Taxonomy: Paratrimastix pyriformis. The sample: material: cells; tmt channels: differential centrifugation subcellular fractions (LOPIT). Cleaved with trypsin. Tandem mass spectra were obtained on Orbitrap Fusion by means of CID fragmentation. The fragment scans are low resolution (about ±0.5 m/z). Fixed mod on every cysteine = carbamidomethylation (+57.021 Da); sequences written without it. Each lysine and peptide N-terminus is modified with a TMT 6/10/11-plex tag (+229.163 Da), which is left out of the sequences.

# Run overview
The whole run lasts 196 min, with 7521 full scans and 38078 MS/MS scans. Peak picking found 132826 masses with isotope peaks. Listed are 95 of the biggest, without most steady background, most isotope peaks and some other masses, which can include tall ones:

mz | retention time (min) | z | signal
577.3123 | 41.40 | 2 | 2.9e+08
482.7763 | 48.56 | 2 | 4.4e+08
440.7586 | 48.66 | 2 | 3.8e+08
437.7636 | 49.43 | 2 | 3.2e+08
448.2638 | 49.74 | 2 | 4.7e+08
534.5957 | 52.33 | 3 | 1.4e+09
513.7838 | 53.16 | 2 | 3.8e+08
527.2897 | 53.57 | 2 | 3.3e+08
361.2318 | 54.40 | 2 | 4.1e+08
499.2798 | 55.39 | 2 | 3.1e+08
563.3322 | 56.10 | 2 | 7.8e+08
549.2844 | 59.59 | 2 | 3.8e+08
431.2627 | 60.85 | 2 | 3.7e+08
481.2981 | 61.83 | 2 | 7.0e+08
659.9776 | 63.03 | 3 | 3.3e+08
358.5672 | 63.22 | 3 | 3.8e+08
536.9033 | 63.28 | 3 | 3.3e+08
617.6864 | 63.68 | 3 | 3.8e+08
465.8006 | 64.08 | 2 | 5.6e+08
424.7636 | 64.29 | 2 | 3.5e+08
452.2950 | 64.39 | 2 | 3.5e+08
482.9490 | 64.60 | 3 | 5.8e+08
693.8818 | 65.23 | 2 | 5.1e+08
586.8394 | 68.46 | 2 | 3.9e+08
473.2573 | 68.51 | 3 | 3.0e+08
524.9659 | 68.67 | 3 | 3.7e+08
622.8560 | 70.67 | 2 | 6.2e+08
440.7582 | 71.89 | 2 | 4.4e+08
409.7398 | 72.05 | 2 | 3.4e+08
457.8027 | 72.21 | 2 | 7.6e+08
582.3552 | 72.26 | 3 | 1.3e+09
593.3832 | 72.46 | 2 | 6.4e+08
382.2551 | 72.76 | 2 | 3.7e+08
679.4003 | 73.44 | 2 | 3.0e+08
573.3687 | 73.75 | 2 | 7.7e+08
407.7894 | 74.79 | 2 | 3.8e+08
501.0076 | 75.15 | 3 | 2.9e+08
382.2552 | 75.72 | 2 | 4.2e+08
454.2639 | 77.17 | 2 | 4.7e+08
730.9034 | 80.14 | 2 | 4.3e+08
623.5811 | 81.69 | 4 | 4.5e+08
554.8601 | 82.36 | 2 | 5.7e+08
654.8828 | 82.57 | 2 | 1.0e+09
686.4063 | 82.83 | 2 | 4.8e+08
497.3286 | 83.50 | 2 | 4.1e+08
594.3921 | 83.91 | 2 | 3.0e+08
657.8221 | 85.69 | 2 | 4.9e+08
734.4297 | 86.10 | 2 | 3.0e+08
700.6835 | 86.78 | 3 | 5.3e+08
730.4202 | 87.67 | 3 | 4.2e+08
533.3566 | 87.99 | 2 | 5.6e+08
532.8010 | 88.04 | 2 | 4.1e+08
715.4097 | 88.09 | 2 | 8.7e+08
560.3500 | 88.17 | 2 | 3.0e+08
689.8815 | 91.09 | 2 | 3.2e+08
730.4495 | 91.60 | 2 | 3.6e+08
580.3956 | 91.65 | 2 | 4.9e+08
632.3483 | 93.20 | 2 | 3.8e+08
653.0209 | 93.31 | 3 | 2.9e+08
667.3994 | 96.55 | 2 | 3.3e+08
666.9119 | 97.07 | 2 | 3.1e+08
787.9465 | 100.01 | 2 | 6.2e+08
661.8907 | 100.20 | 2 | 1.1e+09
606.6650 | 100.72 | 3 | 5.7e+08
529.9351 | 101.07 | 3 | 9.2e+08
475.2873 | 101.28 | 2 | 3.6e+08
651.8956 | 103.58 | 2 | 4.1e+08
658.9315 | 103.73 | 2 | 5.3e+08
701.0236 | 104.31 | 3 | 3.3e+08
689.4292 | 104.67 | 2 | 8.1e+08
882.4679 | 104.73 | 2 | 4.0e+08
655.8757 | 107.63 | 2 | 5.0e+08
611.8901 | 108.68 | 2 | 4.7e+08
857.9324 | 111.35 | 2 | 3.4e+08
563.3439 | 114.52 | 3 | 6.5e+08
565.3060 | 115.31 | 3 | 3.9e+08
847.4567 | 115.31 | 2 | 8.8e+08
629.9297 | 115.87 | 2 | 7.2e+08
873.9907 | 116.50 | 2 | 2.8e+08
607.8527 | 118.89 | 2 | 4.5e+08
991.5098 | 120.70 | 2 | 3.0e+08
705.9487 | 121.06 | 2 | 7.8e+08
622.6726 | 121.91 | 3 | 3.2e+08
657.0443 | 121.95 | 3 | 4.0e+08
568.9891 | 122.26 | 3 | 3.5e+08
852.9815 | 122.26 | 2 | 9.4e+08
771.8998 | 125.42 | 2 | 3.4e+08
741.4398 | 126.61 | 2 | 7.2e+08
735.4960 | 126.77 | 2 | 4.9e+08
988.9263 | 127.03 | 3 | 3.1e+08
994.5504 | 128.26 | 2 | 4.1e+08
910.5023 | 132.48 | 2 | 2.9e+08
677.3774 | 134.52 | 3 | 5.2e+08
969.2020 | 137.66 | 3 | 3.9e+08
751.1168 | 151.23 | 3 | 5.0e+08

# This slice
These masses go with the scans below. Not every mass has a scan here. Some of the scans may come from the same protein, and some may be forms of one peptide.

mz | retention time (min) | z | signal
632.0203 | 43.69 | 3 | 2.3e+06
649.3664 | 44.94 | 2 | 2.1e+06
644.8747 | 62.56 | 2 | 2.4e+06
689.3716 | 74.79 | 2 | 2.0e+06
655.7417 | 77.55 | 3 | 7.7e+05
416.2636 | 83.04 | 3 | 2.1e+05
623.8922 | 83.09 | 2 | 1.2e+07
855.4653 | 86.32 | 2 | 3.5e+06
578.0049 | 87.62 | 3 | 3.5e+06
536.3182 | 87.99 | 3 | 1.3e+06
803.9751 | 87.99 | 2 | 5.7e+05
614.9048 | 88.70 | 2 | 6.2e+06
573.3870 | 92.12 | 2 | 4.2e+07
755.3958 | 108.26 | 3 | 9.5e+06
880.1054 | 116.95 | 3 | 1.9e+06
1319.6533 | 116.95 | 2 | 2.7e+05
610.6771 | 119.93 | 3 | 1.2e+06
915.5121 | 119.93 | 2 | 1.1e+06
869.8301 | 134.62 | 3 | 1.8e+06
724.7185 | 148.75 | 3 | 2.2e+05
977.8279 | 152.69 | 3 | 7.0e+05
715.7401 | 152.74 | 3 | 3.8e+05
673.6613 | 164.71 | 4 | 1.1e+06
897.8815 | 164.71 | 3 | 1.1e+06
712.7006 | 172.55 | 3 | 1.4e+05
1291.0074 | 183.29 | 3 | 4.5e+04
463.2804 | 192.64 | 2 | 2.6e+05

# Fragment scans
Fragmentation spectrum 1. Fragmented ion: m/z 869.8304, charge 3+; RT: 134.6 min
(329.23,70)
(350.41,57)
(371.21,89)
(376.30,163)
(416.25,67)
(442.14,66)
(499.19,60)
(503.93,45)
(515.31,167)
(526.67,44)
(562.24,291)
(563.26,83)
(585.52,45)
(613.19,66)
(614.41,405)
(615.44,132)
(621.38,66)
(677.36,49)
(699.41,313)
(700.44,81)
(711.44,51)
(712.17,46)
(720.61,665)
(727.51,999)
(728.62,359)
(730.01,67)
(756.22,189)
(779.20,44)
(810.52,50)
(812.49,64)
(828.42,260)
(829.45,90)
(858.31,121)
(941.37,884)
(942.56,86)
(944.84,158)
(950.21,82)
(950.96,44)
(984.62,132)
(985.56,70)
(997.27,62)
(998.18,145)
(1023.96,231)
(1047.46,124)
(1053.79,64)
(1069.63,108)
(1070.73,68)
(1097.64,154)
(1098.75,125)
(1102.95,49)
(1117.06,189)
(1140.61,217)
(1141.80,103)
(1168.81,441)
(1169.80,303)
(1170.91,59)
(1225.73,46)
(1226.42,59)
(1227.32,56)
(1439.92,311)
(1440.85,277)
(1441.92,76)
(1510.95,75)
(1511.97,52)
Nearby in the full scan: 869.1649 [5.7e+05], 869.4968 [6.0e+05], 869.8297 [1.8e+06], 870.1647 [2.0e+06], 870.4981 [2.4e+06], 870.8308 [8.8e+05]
What each peak is: 329.23 is b(1), 350.41 is y(3)^2+, 376.30 is y(1), 416.25 is b(2), 515.31 is b(3), 562.24 is y(2), 563.26 is y(2) M+1, 614.41 is b(4), 615.44 is b(4) M+1, 621.38 is y(8)^2+, 699.41 is y(3), 700.44 is y(3) M+1, 711.44 is y(10)-18^2+, 720.61 is y(10)^2+, 727.51 is b(5), 728.62 is b(5) M+1, 756.22 is y(11)^2+, 810.52 is y(4)-18, 812.49 is y(12)^2+, 828.42 is y(4), 829.45 is y(4) M+1, 941.37 is y(14)^2+ or y(5), 984.62 is b(7), 985.56 is b(7) M+1, 1023.96 is b(17)^2+, 1047.46 is y(16)^2+, 1069.63 is y(6), 1070.73 is y(6) M+1, 1097.64 is b(8), 1098.75 is b(8) M+1, 1117.06 is b(18)^2+, 1140.61 is y(7), 1141.80 is y(7) M+1, 1168.81 is b(9), 1169.80 is b(9) M+1, 1439.92 is y(10), 1440.85 is y(10) M+1, 1510.95 is y(11), 1511.97 is y(11) M+1
Proposed peptides:
- VSVVLPCIAPTTAQLEHWK (99%)
Protein: ceramide glucosyltransferase (PAPYR_7177, A0ABQ8UHK1)

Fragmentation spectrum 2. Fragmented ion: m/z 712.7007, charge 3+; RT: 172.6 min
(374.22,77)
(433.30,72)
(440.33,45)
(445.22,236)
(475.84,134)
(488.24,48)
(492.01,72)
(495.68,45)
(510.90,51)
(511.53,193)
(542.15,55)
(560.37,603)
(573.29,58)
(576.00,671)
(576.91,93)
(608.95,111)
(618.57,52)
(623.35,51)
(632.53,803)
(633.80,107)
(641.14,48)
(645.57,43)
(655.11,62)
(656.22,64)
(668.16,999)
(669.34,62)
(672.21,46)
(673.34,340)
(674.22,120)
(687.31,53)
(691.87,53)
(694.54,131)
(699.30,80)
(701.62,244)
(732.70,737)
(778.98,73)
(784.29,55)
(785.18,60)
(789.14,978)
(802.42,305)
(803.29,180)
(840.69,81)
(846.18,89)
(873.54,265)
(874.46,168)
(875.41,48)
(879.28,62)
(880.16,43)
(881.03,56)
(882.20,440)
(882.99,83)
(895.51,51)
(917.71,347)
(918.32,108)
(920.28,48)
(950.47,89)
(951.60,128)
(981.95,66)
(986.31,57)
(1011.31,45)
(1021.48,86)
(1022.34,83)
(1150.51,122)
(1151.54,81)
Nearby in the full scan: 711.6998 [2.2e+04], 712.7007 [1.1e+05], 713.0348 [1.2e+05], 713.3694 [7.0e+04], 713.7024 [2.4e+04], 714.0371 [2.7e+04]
What each peak is: -
Proposed peptides: no peptide assigned

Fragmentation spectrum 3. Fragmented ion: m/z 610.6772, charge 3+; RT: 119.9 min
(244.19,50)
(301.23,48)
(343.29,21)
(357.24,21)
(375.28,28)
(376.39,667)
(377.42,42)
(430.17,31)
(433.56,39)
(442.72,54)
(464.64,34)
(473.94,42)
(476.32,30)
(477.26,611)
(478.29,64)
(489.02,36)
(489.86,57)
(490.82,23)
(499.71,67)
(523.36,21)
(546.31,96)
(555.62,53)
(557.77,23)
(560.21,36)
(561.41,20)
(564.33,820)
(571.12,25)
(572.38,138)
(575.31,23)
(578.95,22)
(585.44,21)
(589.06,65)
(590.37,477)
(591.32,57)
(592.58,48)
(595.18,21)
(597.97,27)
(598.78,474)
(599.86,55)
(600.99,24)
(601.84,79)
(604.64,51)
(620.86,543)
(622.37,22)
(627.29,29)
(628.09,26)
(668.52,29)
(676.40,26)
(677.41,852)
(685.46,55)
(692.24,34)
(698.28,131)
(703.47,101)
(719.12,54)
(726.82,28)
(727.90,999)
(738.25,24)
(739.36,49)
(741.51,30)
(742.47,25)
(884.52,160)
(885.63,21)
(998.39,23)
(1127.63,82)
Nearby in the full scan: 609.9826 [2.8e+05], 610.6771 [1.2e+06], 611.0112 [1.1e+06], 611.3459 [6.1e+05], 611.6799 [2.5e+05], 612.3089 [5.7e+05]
What each peak is: 301.23 is b(1), 376.39 is y(1), 377.42 is y(1) M+1, 473.94 is y(6)^2+, 477.26 is y(2), 478.29 is y(2) M+1, 564.33 is b(8)^2+, 572.38 is y(3)-18, 590.37 is y(3), 591.32 is y(3) M+1, 620.86 is b(9)^2+, 627.29 is b(4), 677.41 is b(10)^2+, 685.46 is y(4)-18, 698.28 is b(5), 703.47 is y(4), 727.90 is b(11)^2+, 884.52 is b(6), 885.63 is b(6) M+1, 998.39 is b(7), 1127.63 is b(8)
Proposed peptides:
- APNDAWNEILTK (99%)
Protein: E3 ubiquitin-protein ligase CHFR (PAPYR_4937, A0ABQ8UN56)

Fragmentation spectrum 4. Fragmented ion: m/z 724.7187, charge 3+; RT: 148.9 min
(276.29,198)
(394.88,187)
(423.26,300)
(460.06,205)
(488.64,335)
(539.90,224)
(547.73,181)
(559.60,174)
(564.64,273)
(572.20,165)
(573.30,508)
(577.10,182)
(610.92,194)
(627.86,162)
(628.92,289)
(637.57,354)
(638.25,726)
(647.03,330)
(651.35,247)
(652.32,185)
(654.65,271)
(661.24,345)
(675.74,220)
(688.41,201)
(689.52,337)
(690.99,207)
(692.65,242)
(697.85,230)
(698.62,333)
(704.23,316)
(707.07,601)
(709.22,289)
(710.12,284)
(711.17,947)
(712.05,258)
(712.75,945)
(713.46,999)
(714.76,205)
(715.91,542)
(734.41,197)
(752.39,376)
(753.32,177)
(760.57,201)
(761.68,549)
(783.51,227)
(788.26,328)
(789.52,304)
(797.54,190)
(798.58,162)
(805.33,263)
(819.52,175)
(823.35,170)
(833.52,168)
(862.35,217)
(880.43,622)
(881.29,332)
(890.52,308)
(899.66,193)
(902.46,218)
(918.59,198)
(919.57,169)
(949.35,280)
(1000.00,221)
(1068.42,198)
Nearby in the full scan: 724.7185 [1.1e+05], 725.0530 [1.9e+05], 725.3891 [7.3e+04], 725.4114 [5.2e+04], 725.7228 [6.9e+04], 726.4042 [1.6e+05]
What each peak is: 276.29 is y(2), 423.26 is y(3), 573.30 is b(9)-18^2+, 627.86 is y(12)^2+, 647.03 is b(10)^2+, 651.35 is y(5), 711.17 is b(12)^2+, 734.41 is b(4), 752.39 is y(6), 753.32 is y(6) M+1, 761.68 is b(13)^2+, 805.33 is b(5) or y(7)-18, 823.35 is y(7), 862.35 is y(8)-18, 880.43 is y(8), 881.29 is y(8) M+1, 918.59 is b(6), 949.35 is b(16)^2+, 1000.00 is b(17)^2+
Proposed peptides:
- DLYLALGSTEGATDLFTR (99%)
Protein: DNA double-strand break repair Rad50 ATPase (PAPYR_7663, A0ABQ8UCE2)

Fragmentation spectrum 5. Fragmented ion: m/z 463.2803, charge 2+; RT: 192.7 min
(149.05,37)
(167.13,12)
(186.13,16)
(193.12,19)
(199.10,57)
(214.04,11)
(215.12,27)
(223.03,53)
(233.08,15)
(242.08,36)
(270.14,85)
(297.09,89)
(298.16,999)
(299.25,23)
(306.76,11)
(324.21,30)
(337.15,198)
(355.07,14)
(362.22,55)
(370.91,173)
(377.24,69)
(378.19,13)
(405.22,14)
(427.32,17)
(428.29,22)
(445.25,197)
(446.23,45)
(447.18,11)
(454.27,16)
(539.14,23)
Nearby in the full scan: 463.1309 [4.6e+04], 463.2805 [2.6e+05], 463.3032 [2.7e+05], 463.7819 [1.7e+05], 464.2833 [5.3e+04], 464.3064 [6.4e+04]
What each peak is: -
Proposed peptides: unknown

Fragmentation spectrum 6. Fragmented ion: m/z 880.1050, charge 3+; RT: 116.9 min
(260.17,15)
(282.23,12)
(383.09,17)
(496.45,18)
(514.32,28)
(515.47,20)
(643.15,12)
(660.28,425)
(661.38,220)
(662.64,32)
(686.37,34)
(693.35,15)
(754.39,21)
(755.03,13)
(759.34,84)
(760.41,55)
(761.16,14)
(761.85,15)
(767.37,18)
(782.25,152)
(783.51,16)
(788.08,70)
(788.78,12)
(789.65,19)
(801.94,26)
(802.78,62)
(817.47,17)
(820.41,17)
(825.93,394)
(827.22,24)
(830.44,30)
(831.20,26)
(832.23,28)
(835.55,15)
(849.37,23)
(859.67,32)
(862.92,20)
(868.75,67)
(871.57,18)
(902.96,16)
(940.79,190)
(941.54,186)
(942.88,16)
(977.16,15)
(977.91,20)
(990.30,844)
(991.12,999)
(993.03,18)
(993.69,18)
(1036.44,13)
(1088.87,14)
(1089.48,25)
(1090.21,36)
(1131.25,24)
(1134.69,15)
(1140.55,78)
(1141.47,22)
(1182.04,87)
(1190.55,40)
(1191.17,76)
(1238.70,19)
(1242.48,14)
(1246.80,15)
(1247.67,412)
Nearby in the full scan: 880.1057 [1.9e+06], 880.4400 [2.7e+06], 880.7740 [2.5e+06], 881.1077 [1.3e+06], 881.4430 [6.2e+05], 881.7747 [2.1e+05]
What each peak is: 660.28 is y(6), 661.38 is y(6) M+1, 759.34 is y(7), 801.94 is b(12)^2+, 830.44 is b(13)^2+, 940.79 is b(15)^2+, 990.30 is b(16)^2+, 1182.04 is b(20)-17^2+, 1247.67 is b(9)
Proposed peptides:
- NYSQLPADEHFAGGYVPTTTLQ (90%)
Protein: EGF-like domain-containing protein (PAPYR_5067, A0ABQ8UM10)

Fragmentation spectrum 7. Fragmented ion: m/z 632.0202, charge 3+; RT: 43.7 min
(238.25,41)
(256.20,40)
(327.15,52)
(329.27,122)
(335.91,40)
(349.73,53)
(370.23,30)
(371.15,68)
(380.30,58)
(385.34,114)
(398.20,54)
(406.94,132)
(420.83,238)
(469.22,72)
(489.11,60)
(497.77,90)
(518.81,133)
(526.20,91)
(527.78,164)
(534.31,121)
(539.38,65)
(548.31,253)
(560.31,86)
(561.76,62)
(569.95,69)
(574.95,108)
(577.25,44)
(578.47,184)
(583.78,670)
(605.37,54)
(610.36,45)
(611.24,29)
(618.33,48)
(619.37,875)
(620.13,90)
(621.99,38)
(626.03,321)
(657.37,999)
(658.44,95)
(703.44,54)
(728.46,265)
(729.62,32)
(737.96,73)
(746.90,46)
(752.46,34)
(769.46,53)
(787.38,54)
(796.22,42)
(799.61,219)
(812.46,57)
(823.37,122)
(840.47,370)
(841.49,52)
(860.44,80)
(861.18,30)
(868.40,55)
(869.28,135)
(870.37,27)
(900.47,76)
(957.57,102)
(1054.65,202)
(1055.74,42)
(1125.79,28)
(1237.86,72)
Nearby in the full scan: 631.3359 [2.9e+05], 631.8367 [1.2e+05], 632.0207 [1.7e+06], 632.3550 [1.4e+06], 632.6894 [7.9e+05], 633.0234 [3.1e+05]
What each peak is: 329.27 is y(6)^2+, 349.73 is b(4)^2+, 385.34 is b(5)^2+ or y(3)-17, 420.83 is b(6)^2+, 497.77 is b(8)^2+, 518.81 is y(11)-18^2+, 527.78 is y(11)^2+, 539.38 is b(9)-18^2+, 548.31 is b(9)^2+, 560.31 is y(5), 574.95 is b(10)-18^2+, 583.78 is b(10)^2+, 610.36 is b(11)-18^2+, 619.37 is b(11)^2+, 626.03 is p-18^3+, 657.37 is y(6), 658.44 is y(6) M+1, 703.44 is b(13)^2+, 728.46 is y(7), 729.62 is y(7) M+1, 737.96 is b(14)-18^2+, 752.46 is b(5)-17, 769.46 is b(5), 799.61 is y(8), 840.47 is b(6), 841.49 is b(6) M+1, 860.44 is b(16)^2+, 900.47 is y(9), 957.57 is y(10), 1054.65 is y(11), 1055.74 is y(11) M+1, 1125.79 is y(12), 1237.86 is b(11)
Proposed peptides:
- RPQSAAPGTAAPASVQR (99%)
Protein: Uncharacterized protein (PAPYR_4550, A0ABQ8URY2)

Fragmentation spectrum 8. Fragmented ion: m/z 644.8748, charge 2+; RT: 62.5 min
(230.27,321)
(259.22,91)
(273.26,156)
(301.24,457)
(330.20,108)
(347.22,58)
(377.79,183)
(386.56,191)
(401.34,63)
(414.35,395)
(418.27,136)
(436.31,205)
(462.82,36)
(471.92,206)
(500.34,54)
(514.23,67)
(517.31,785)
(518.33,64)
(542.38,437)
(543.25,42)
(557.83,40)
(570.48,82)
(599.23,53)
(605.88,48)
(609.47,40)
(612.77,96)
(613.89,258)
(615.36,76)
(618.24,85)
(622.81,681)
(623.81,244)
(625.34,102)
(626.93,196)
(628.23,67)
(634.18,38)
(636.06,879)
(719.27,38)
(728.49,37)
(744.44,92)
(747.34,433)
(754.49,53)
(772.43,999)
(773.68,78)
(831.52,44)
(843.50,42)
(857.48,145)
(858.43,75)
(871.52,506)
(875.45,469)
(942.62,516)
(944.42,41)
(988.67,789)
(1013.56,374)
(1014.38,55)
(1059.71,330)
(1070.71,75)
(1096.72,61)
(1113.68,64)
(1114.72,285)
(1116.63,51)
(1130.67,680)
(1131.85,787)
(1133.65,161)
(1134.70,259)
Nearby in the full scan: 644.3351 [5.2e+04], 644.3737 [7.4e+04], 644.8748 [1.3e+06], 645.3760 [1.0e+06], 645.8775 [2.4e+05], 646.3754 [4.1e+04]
What each peak is: 259.22 is y(5)^2+ or y(2)-17, 273.26 is a(1), 301.24 is b(1), 330.20 is y(3)-17, 347.22 is y(3), 414.35 is b(2), 418.27 is y(4), 500.34 is y(5)-17, 514.23 is a(3), 517.31 is y(5), 518.33 is y(5) M+1, 542.38 is b(3), 543.25 is b(3) M+1, 615.36 is a(4), 625.34 is b(4)-18, 636.06 is p-18^2+, 744.44 is a(5), 747.34 is y(7), 754.49 is b(5)-18, 772.43 is b(5), 843.50 is a(6), 857.48 is y(8)-18, 871.52 is b(6), 875.45 is y(8), 942.62 is b(7), 988.67 is y(9), 1013.56 is b(8), 1014.38 is b(8) M+1, 1096.72 is b(9)-18, 1114.72 is b(9)
Proposed peptides:
- ALQTEVAATR (99%)
Protein: Dynein heavy chain (PAPYR_11509, A0ABQ8U988)

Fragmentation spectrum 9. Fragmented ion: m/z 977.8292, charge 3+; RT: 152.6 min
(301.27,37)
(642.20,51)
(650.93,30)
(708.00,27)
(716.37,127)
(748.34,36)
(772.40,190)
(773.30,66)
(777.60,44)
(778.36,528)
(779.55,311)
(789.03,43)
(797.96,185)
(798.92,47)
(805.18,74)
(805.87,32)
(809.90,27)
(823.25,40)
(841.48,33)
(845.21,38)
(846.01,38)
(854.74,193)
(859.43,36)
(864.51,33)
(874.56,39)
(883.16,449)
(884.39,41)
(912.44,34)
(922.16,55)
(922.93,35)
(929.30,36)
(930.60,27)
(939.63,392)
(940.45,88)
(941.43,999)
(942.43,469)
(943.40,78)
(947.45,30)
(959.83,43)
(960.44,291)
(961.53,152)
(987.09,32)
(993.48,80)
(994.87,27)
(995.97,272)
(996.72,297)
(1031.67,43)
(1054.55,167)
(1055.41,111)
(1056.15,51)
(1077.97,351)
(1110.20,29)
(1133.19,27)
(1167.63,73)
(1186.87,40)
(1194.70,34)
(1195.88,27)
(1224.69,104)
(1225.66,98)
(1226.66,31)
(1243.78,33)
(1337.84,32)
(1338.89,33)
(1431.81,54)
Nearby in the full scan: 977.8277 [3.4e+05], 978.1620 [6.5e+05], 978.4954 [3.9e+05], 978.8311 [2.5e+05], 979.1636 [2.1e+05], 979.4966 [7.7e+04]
What each peak is: 301.27 is b(1), 716.37 is b(12)^2+, 772.40 is b(6), 773.30 is b(6) M+1, 778.36 is y(6), 779.55 is y(6) M+1, 797.96 is b(13)^2+, 841.48 is b(7)-18, 854.74 is b(14)^2+, 859.43 is b(7), 883.16 is b(15)^2+, 930.60 is b(16)-18^2+, 939.63 is b(16)^2+, 941.43 is y(7), 942.43 is y(7) M+1, 960.44 is b(8), 961.53 is b(8) M+1, 995.97 is b(17)^2+, 1054.55 is y(8), 1055.41 is y(8) M+1, 1077.97 is b(18)^2+, 1224.69 is y(10), 1225.66 is y(10) M+1, 1337.84 is y(11), 1338.89 is y(11) M+1, 1431.81 is b(12)
Proposed peptides:
- APSSTVSTPQDMYLGLLYPTEEFR (90%)
Protein: Trafficking protein particle complex subunit 2-like protein (PAPYR_3611, A0ABQ8UP46)

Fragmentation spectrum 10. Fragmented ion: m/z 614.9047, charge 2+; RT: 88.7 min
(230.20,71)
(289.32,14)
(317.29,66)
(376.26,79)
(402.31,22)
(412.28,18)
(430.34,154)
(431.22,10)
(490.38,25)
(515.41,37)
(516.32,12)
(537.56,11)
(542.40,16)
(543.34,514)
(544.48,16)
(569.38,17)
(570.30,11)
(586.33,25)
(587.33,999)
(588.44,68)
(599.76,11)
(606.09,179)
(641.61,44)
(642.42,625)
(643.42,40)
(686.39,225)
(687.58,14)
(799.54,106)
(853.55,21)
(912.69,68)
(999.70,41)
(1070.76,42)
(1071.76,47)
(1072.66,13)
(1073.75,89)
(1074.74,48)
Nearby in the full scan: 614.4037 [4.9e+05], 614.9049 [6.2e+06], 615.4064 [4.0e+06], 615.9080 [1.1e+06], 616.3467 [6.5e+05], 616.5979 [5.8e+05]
What each peak is: 317.29 is b(1), 376.26 is y(1), 402.31 is a(2), 412.28 is b(2)-18, 430.34 is b(2), 431.22 is b(2) M+1, 490.38 is y(2), 515.41 is a(3), 543.34 is b(3), 544.48 is b(3) M+1, 569.38 is y(3)-18, 587.33 is y(3), 588.44 is y(3) M+1, 606.09 is p-18^2+, 642.42 is b(4), 643.42 is b(4) M+1, 686.39 is y(4), 687.58 is y(4) M+1, 799.54 is y(5), 853.55 is b(6), 912.69 is y(6)
Proposed peptides:
- SLLVPNK (99%)
Protein: Vacuolar protein sorting-associated protein 29 (PAPYR_1589, A0ABQ8URZ9)

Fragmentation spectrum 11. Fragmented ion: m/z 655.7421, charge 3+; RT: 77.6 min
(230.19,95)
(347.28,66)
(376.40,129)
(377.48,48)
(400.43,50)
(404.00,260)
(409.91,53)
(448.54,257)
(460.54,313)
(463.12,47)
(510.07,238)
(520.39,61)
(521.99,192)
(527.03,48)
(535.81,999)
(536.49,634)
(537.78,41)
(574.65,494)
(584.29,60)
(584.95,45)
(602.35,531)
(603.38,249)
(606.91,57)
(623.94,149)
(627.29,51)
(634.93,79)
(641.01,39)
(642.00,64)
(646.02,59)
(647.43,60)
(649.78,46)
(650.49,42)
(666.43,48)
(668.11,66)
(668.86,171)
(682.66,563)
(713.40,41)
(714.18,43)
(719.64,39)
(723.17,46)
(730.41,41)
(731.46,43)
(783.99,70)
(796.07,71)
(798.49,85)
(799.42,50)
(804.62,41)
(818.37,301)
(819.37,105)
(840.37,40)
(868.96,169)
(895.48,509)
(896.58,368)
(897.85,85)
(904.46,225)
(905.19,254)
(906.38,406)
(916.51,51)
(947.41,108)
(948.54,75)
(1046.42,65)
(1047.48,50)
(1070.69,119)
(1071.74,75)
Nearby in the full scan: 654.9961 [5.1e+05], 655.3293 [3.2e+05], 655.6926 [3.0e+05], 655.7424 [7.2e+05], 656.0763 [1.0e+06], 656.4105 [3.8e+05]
What each peak is: 376.40 is y(1), 448.54 is y(6)^2+, 535.81 is b(7)^2+, 602.35 is y(3), 603.38 is y(3) M+1, 623.94 is b(9)-18^2+, 682.66 is b(10)^2+, 713.40 is b(6), 719.64 is y(9)^2+, 798.49 is y(5), 799.42 is y(5) M+1, 895.48 is y(6), 896.58 is y(6) M+1, 1070.69 is b(7), 1071.74 is b(7) M+1
Proposed peptides:
- GLGANAKPPVPEK (99%)
Protein: Hydrocephalus-inducing protein (PAPYR_1598, A0ABQ8UWF2)

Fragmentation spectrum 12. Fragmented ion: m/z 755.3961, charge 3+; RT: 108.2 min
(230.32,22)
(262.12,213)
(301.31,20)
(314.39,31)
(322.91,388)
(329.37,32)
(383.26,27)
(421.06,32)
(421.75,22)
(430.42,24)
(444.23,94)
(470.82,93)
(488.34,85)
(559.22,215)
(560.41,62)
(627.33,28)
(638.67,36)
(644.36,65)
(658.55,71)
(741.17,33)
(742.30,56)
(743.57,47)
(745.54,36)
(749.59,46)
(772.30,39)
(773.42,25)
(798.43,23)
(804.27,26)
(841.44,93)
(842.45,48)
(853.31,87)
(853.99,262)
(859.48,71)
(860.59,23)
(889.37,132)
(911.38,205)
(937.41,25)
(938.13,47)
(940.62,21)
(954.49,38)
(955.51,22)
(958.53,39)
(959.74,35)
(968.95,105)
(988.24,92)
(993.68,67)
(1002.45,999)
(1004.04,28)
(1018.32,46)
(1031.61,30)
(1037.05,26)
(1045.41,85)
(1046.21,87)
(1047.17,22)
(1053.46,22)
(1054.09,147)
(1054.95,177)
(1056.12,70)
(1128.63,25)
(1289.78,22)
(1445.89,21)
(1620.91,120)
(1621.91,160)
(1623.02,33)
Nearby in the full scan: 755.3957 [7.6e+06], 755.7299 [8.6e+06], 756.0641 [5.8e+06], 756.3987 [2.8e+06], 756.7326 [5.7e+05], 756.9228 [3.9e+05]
What each peak is: 262.12 is y(2), 301.31 is a(1), 322.91 is y(5)^2+, 329.37 is b(1), 444.23 is b(2), 488.34 is y(4), 559.22 is b(3), 560.41 is b(3) M+1, 627.33 is y(5)-17, 644.36 is y(5), 658.55 is b(4), 742.30 is y(6)-17, 749.59 is p-18^3+, 772.30 is b(5), 773.42 is b(5) M+1, 804.27 is y(14)^2+, 841.44 is b(6)-18 or y(7)-17, 853.31 is y(15)^2+, 859.48 is b(6), 860.59 is b(6) M+1, 889.37 is b(14)^2+, 911.38 is y(16)^2+, 937.41 is b(15)^2+, 940.62 is b(7)-18, 954.49 is y(8)-17, 955.51 is y(8)-17 M+1, 958.53 is b(7), 968.95 is y(17)^2+, 1002.45 is b(16)^2+, 1045.41 is b(8) or b(17)^2+, 1128.63 is b(9)-18, 1620.91 is b(13)
Proposed peptides:
- VDDVNSVSTFLVDRPESR (99%)
Protein: Dynein heavy chain (PAPYR_11509, A0ABQ8U988)

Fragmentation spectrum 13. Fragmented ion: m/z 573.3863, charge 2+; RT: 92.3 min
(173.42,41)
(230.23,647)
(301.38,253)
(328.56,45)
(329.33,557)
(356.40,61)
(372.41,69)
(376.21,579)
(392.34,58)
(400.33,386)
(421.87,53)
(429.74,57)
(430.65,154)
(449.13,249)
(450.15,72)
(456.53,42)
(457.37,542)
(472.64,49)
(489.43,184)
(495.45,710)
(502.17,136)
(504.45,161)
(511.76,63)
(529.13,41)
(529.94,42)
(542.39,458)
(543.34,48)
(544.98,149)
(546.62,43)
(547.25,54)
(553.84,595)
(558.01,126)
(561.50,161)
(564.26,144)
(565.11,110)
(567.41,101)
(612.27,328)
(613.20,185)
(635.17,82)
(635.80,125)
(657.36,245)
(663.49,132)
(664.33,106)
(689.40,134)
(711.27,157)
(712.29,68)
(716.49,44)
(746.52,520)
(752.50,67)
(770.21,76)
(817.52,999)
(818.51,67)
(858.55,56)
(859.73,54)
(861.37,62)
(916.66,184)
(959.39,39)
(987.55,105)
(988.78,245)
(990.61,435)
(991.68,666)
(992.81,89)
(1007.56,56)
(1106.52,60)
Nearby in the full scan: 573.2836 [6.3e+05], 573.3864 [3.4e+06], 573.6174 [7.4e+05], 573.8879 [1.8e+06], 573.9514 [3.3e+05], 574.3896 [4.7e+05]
What each peak is: 301.38 is a(1), 329.33 is b(1), 372.41 is a(2), 376.21 is y(1), 400.33 is b(2), 457.37 is b(3), 489.43 is y(2), 564.26 is p-18^2+, 657.36 is b(5), 689.40 is y(4), 746.52 is y(5), 752.50 is b(6)-18, 817.52 is y(6), 818.51 is y(6) M+1
Proposed peptides:
- VAGISLK (65%)
Protein: Fe-hydrogenase 2 (B0F479), if the peptide is right

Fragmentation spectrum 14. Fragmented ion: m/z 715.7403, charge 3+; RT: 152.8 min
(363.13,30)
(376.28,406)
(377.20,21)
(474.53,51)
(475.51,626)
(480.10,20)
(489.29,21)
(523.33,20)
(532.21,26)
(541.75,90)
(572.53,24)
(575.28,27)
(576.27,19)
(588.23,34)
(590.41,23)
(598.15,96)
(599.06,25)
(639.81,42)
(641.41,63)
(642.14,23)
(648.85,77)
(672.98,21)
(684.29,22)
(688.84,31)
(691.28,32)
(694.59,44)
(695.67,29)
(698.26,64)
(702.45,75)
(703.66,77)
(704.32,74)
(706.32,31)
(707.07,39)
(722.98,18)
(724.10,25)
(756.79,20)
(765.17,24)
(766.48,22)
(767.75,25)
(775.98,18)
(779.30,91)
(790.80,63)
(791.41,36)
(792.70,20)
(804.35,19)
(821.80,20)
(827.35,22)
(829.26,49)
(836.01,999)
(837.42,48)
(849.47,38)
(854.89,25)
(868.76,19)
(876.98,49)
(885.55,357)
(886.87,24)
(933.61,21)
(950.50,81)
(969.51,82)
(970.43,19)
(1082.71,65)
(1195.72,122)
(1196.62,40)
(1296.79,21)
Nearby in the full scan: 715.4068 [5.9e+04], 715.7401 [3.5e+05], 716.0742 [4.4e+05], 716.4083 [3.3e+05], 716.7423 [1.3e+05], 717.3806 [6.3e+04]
What each peak is: 376.28 is y(1), 377.20 is y(1) M+1, 475.51 is y(2), 541.75 is b(8)^2+, 598.15 is b(9)^2+, 648.85 is b(10)^2+, 702.45 is y(4), 779.30 is b(12)^2+, 836.01 is b(13)^2+, 849.47 is y(5), 885.55 is b(14)^2+, 950.50 is y(6), 969.51 is b(7), 970.43 is b(7) M+1, 1082.71 is b(8), 1195.72 is b(9), 1196.62 is b(9) M+1, 1296.79 is b(10)
Proposed peptides:
- LGGYAYDLITM(+15.99)NLVK (99%)
Protein: ceramide glucosyltransferase (PAPYR_7177, A0ABQ8UHK1)

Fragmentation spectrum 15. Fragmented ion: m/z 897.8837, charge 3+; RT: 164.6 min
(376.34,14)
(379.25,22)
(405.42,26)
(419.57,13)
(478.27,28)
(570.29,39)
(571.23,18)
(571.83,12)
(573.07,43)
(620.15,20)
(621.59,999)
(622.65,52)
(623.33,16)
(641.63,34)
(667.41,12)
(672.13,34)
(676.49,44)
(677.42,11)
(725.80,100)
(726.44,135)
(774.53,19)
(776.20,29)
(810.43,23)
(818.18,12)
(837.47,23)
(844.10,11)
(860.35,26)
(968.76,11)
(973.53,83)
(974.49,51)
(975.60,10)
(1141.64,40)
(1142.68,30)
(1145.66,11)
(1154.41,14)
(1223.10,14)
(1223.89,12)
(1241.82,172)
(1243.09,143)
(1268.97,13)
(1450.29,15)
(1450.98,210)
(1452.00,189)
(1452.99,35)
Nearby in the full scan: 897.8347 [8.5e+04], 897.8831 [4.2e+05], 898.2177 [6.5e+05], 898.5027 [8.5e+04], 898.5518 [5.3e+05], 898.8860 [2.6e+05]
What each peak is: 570.29 is y(3), 571.23 is y(3) M+1, 573.07 is y(9)^2+, 621.59 is y(10)^2+, 641.63 is y(4), 676.49 is b(11)^2+, 725.80 is b(12)^2+, 776.20 is y(13)^2+, 810.43 is b(6), 837.47 is y(6), 860.35 is y(15)^2+, 973.53 is b(7), 974.49 is b(7) M+1, 1141.64 is b(9), 1142.68 is b(9) M+1, 1241.82 is y(10), 1450.98 is b(12), 1452.00 is b(12) M+1
Proposed peptides:
- APIDALYPAPLVPPPLPVAPPK (90%)
Protein: Uncharacterized protein (PAPYR_12597, A0ABQ8U1M0)

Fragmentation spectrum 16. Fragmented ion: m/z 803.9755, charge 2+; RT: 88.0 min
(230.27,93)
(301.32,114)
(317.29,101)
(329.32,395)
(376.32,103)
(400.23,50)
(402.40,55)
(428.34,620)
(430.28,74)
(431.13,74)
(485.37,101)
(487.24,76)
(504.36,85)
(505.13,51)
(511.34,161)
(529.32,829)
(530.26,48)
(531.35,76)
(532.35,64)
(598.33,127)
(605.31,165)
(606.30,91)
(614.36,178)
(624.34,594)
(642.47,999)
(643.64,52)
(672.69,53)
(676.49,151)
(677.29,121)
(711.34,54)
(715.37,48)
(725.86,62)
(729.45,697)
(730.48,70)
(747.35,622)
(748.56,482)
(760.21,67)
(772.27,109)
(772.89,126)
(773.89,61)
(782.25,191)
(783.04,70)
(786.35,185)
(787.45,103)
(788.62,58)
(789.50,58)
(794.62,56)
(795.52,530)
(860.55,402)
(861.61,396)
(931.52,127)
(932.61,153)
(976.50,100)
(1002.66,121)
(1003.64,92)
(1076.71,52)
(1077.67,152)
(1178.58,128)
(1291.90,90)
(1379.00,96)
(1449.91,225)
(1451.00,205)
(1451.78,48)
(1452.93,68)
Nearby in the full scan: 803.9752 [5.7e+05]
What each peak is: 317.29 is b(1), 376.32 is y(1), 402.40 is a(2), 430.28 is b(2), 487.24 is y(2)-17, 504.36 is y(2), 531.35 is b(3), 605.31 is y(3), 614.36 is b(4)-18, 676.49 is y(4), 747.35 is y(5) or b(5), 860.55 is y(6), 931.52 is b(7), 1002.66 is b(8), 1003.64 is b(8) M+1, 1076.71 is y(8)
Proposed peptides:
- SLTTDLAATQK (99%)
Protein: Dynein heavy chain (PAPYR_11509, A0ABQ8U988)

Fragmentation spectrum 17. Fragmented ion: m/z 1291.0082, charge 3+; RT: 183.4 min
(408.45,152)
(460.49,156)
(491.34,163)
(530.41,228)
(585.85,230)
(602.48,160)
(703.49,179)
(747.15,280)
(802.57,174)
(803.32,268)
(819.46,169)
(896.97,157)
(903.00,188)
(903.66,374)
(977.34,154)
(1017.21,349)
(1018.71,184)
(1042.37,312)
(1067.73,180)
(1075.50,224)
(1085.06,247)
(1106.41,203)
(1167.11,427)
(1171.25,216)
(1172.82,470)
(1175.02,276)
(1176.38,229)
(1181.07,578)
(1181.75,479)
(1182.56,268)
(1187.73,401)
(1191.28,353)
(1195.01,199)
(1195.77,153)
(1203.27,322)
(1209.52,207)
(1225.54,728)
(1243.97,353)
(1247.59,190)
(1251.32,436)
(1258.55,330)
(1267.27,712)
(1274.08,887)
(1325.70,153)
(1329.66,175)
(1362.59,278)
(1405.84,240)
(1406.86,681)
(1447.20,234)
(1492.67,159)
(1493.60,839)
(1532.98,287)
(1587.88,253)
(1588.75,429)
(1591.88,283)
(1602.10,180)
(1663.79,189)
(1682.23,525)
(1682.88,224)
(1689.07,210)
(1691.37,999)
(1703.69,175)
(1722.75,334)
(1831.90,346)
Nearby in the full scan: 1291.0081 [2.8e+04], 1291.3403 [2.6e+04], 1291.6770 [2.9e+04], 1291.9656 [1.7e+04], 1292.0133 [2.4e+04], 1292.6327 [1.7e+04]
What each peak is: 491.34 is y(4), 1075.50 is y(10), 1176.38 is y(11), 1195.01 is b(27)^3+, 1362.59 is b(10), 1691.37 is b(25)^2+
Proposed peptides:
- SSTDNRMLDLLWNKYWVNTLSSSPLMANR (15%)
- FIINPGSATGAFSPM(+15.99)TPDACPTFLLMDIQGPK with an M+2 precursor (10%)
- FIINPGSATGAFSPMTPDACPTFLLM(+15.99)DIQGPK with an M+2 precursor (5%)

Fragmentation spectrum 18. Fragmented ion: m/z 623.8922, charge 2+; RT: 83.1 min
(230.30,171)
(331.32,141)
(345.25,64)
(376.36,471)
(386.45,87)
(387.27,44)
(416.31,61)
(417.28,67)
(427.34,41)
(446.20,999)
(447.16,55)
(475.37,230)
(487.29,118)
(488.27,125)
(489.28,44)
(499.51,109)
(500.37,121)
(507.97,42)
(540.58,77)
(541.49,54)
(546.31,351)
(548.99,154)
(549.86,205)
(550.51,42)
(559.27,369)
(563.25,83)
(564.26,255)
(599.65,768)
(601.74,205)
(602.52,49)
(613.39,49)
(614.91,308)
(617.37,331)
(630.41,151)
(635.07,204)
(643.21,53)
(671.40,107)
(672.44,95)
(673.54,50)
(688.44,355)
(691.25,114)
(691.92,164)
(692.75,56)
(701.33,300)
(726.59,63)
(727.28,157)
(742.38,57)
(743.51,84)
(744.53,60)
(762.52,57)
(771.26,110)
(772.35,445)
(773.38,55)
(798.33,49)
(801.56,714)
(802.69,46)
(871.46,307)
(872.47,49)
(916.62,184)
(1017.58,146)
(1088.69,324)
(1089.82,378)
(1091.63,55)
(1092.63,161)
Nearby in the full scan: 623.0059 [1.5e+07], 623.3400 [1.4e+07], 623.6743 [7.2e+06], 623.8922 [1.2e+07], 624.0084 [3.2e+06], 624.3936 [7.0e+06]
What each peak is: 331.32 is b(1), 376.36 is y(1), 446.20 is b(2), 447.16 is b(2) M+1, 475.37 is y(2), 546.31 is y(3), 559.27 is b(3), 614.91 is p-18^2+, 617.37 is y(4), 630.41 is b(4), 671.40 is y(5)-17, 688.44 is y(5), 701.33 is b(5), 772.35 is b(6), 773.38 is b(6) M+1, 801.56 is y(6), 802.69 is y(6) M+1, 871.46 is b(7), 872.47 is b(7) M+1, 916.62 is y(7)
Proposed peptides:
- TDLAAAVK (99%)
Protein: Dynein heavy chain (PAPYR_11509, A0ABQ8U988)

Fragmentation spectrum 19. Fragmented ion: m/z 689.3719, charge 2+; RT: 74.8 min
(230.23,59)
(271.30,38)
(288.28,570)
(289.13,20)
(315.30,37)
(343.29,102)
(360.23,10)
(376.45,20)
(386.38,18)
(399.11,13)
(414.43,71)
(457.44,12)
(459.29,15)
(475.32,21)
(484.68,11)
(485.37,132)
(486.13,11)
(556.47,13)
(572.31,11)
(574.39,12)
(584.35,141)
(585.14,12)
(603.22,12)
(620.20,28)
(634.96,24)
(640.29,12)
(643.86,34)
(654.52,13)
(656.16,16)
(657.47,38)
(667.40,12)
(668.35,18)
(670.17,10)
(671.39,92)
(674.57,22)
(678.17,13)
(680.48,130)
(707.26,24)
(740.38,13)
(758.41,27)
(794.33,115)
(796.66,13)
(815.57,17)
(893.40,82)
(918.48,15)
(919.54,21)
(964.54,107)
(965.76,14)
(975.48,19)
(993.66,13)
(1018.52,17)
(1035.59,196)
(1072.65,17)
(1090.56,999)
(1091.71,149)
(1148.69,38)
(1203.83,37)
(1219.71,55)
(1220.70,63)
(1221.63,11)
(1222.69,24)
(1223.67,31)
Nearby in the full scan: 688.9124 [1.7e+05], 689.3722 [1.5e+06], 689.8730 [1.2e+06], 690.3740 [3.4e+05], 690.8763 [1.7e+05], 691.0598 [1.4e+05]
What each peak is: 271.30 is y(2)-17, 288.28 is y(2), 315.30 is a(1), 343.29 is b(1), 414.43 is b(2), 485.37 is b(3), 584.35 is b(4), 620.20 is y(5), 671.39 is b(5), 680.48 is p-18^2+, 707.26 is y(6), 758.41 is b(6), 794.33 is y(7), 893.40 is y(8), 964.54 is y(9), 1035.59 is y(10), 1090.56 is b(9), 1091.71 is b(9) M+1, 1203.83 is b(10)
Proposed peptides:
- LAAVSSGCDIR (99%)
Protein: EGF-like domain-containing protein (PAPYR_5067, A0ABQ8UM10)

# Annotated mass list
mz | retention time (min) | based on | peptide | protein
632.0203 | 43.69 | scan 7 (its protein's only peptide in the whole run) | RPQSAAPGTAAPASVQR | Uncharacterized protein (A0ABQ8URY2) (rests on one peptide)
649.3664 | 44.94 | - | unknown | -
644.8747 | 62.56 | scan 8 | ALQTEVAATR | Dynein heavy chain (A0ABQ8U988)
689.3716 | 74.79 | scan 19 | LAAVSSGCDIR | EGF-like domain-containing protein (A0ABQ8UM10)
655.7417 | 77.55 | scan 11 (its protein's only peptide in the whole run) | GLGANAKPPVPEK | Hydrocephalus-inducing protein (A0ABQ8UWF2) (rests on one peptide)
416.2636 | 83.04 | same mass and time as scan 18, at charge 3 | TDLAAAVK | Dynein heavy chain (A0ABQ8U988)
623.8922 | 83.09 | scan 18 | TDLAAAVK | Dynein heavy chain (A0ABQ8U988)
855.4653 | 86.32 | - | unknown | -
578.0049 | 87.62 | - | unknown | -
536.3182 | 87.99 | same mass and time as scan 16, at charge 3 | SLTTDLAATQK | Dynein heavy chain (A0ABQ8U988)
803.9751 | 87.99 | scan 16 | SLTTDLAATQK | Dynein heavy chain (A0ABQ8U988)
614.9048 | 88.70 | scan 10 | SLLVPNK | Vacuolar protein sorting-associated protein 29 (A0ABQ8URZ9)
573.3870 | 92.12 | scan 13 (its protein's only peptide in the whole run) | VAGISLK (uncertain) | Fe-hydrogenase 2 (B0F479), if the peptide is right (rests on one peptide)
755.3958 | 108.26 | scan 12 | VDDVNSVSTFLVDRPESR | Dynein heavy chain (A0ABQ8U988)
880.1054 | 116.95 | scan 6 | NYSQLPADEHFAGGYVPTTTLQ | EGF-like domain-containing protein (A0ABQ8UM10)
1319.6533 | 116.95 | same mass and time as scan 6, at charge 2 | NYSQLPADEHFAGGYVPTTTLQ | EGF-like domain-containing protein (A0ABQ8UM10)
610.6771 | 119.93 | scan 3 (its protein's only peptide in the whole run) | APNDAWNEILTK | E3 ubiquitin-protein ligase CHFR (A0ABQ8UN56) (rests on one peptide)
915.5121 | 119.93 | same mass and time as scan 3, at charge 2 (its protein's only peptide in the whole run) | APNDAWNEILTK | E3 ubiquitin-protein ligase CHFR (A0ABQ8UN56) (rests on one peptide)
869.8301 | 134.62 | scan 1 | VSVVLPCIAPTTAQLEHWK | ceramide glucosyltransferase (A0ABQ8UHK1)
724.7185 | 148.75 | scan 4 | DLYLALGSTEGATDLFTR | DNA double-strand break repair Rad50 ATPase (A0ABQ8UCE2)
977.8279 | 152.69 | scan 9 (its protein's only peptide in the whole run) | APSSTVSTPQDMYLGLLYPTEEFR | Trafficking protein particle complex subunit 2-like protein (A0ABQ8UP46) (rests on one peptide)
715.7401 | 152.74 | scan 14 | LGGYAYDLITM(+15.99)NLVK | ceramide glucosyltransferase (A0ABQ8UHK1)
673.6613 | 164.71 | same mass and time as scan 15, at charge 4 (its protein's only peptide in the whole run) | APIDALYPAPLVPPPLPVAPPK | Uncharacterized protein (A0ABQ8U1M0) (rests on one peptide)
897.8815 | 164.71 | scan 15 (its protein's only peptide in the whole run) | APIDALYPAPLVPPPLPVAPPK | Uncharacterized protein (A0ABQ8U1M0) (rests on one peptide)
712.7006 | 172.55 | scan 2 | unknown | -
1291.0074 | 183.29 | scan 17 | SSTDNRMLDLLWNKYWVNTLSSSPLMANR (only a guess) | -
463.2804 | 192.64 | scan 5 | unknown | -

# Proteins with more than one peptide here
- Scans 1 and 14: 2 peptides of ceramide glucosyltransferase (PAPYR_7177, A0ABQ8UHK1). These scans cover residues 46-64 and 228-242 of its 541 residues.
- Scans 6 and 19: 2 peptides of EGF-like domain-containing protein (PAPYR_5067, A0ABQ8UM10). These scans cover residues 261-271 and 442-463 of its 463 residues.
- Scans 8, 12, 16 and 18: 4 peptides of Dynein heavy chain (PAPYR_11509, A0ABQ8U988). These scans cover residues 405-415, 579-588, 845-852 and 1144-1161 of its 1203 residues.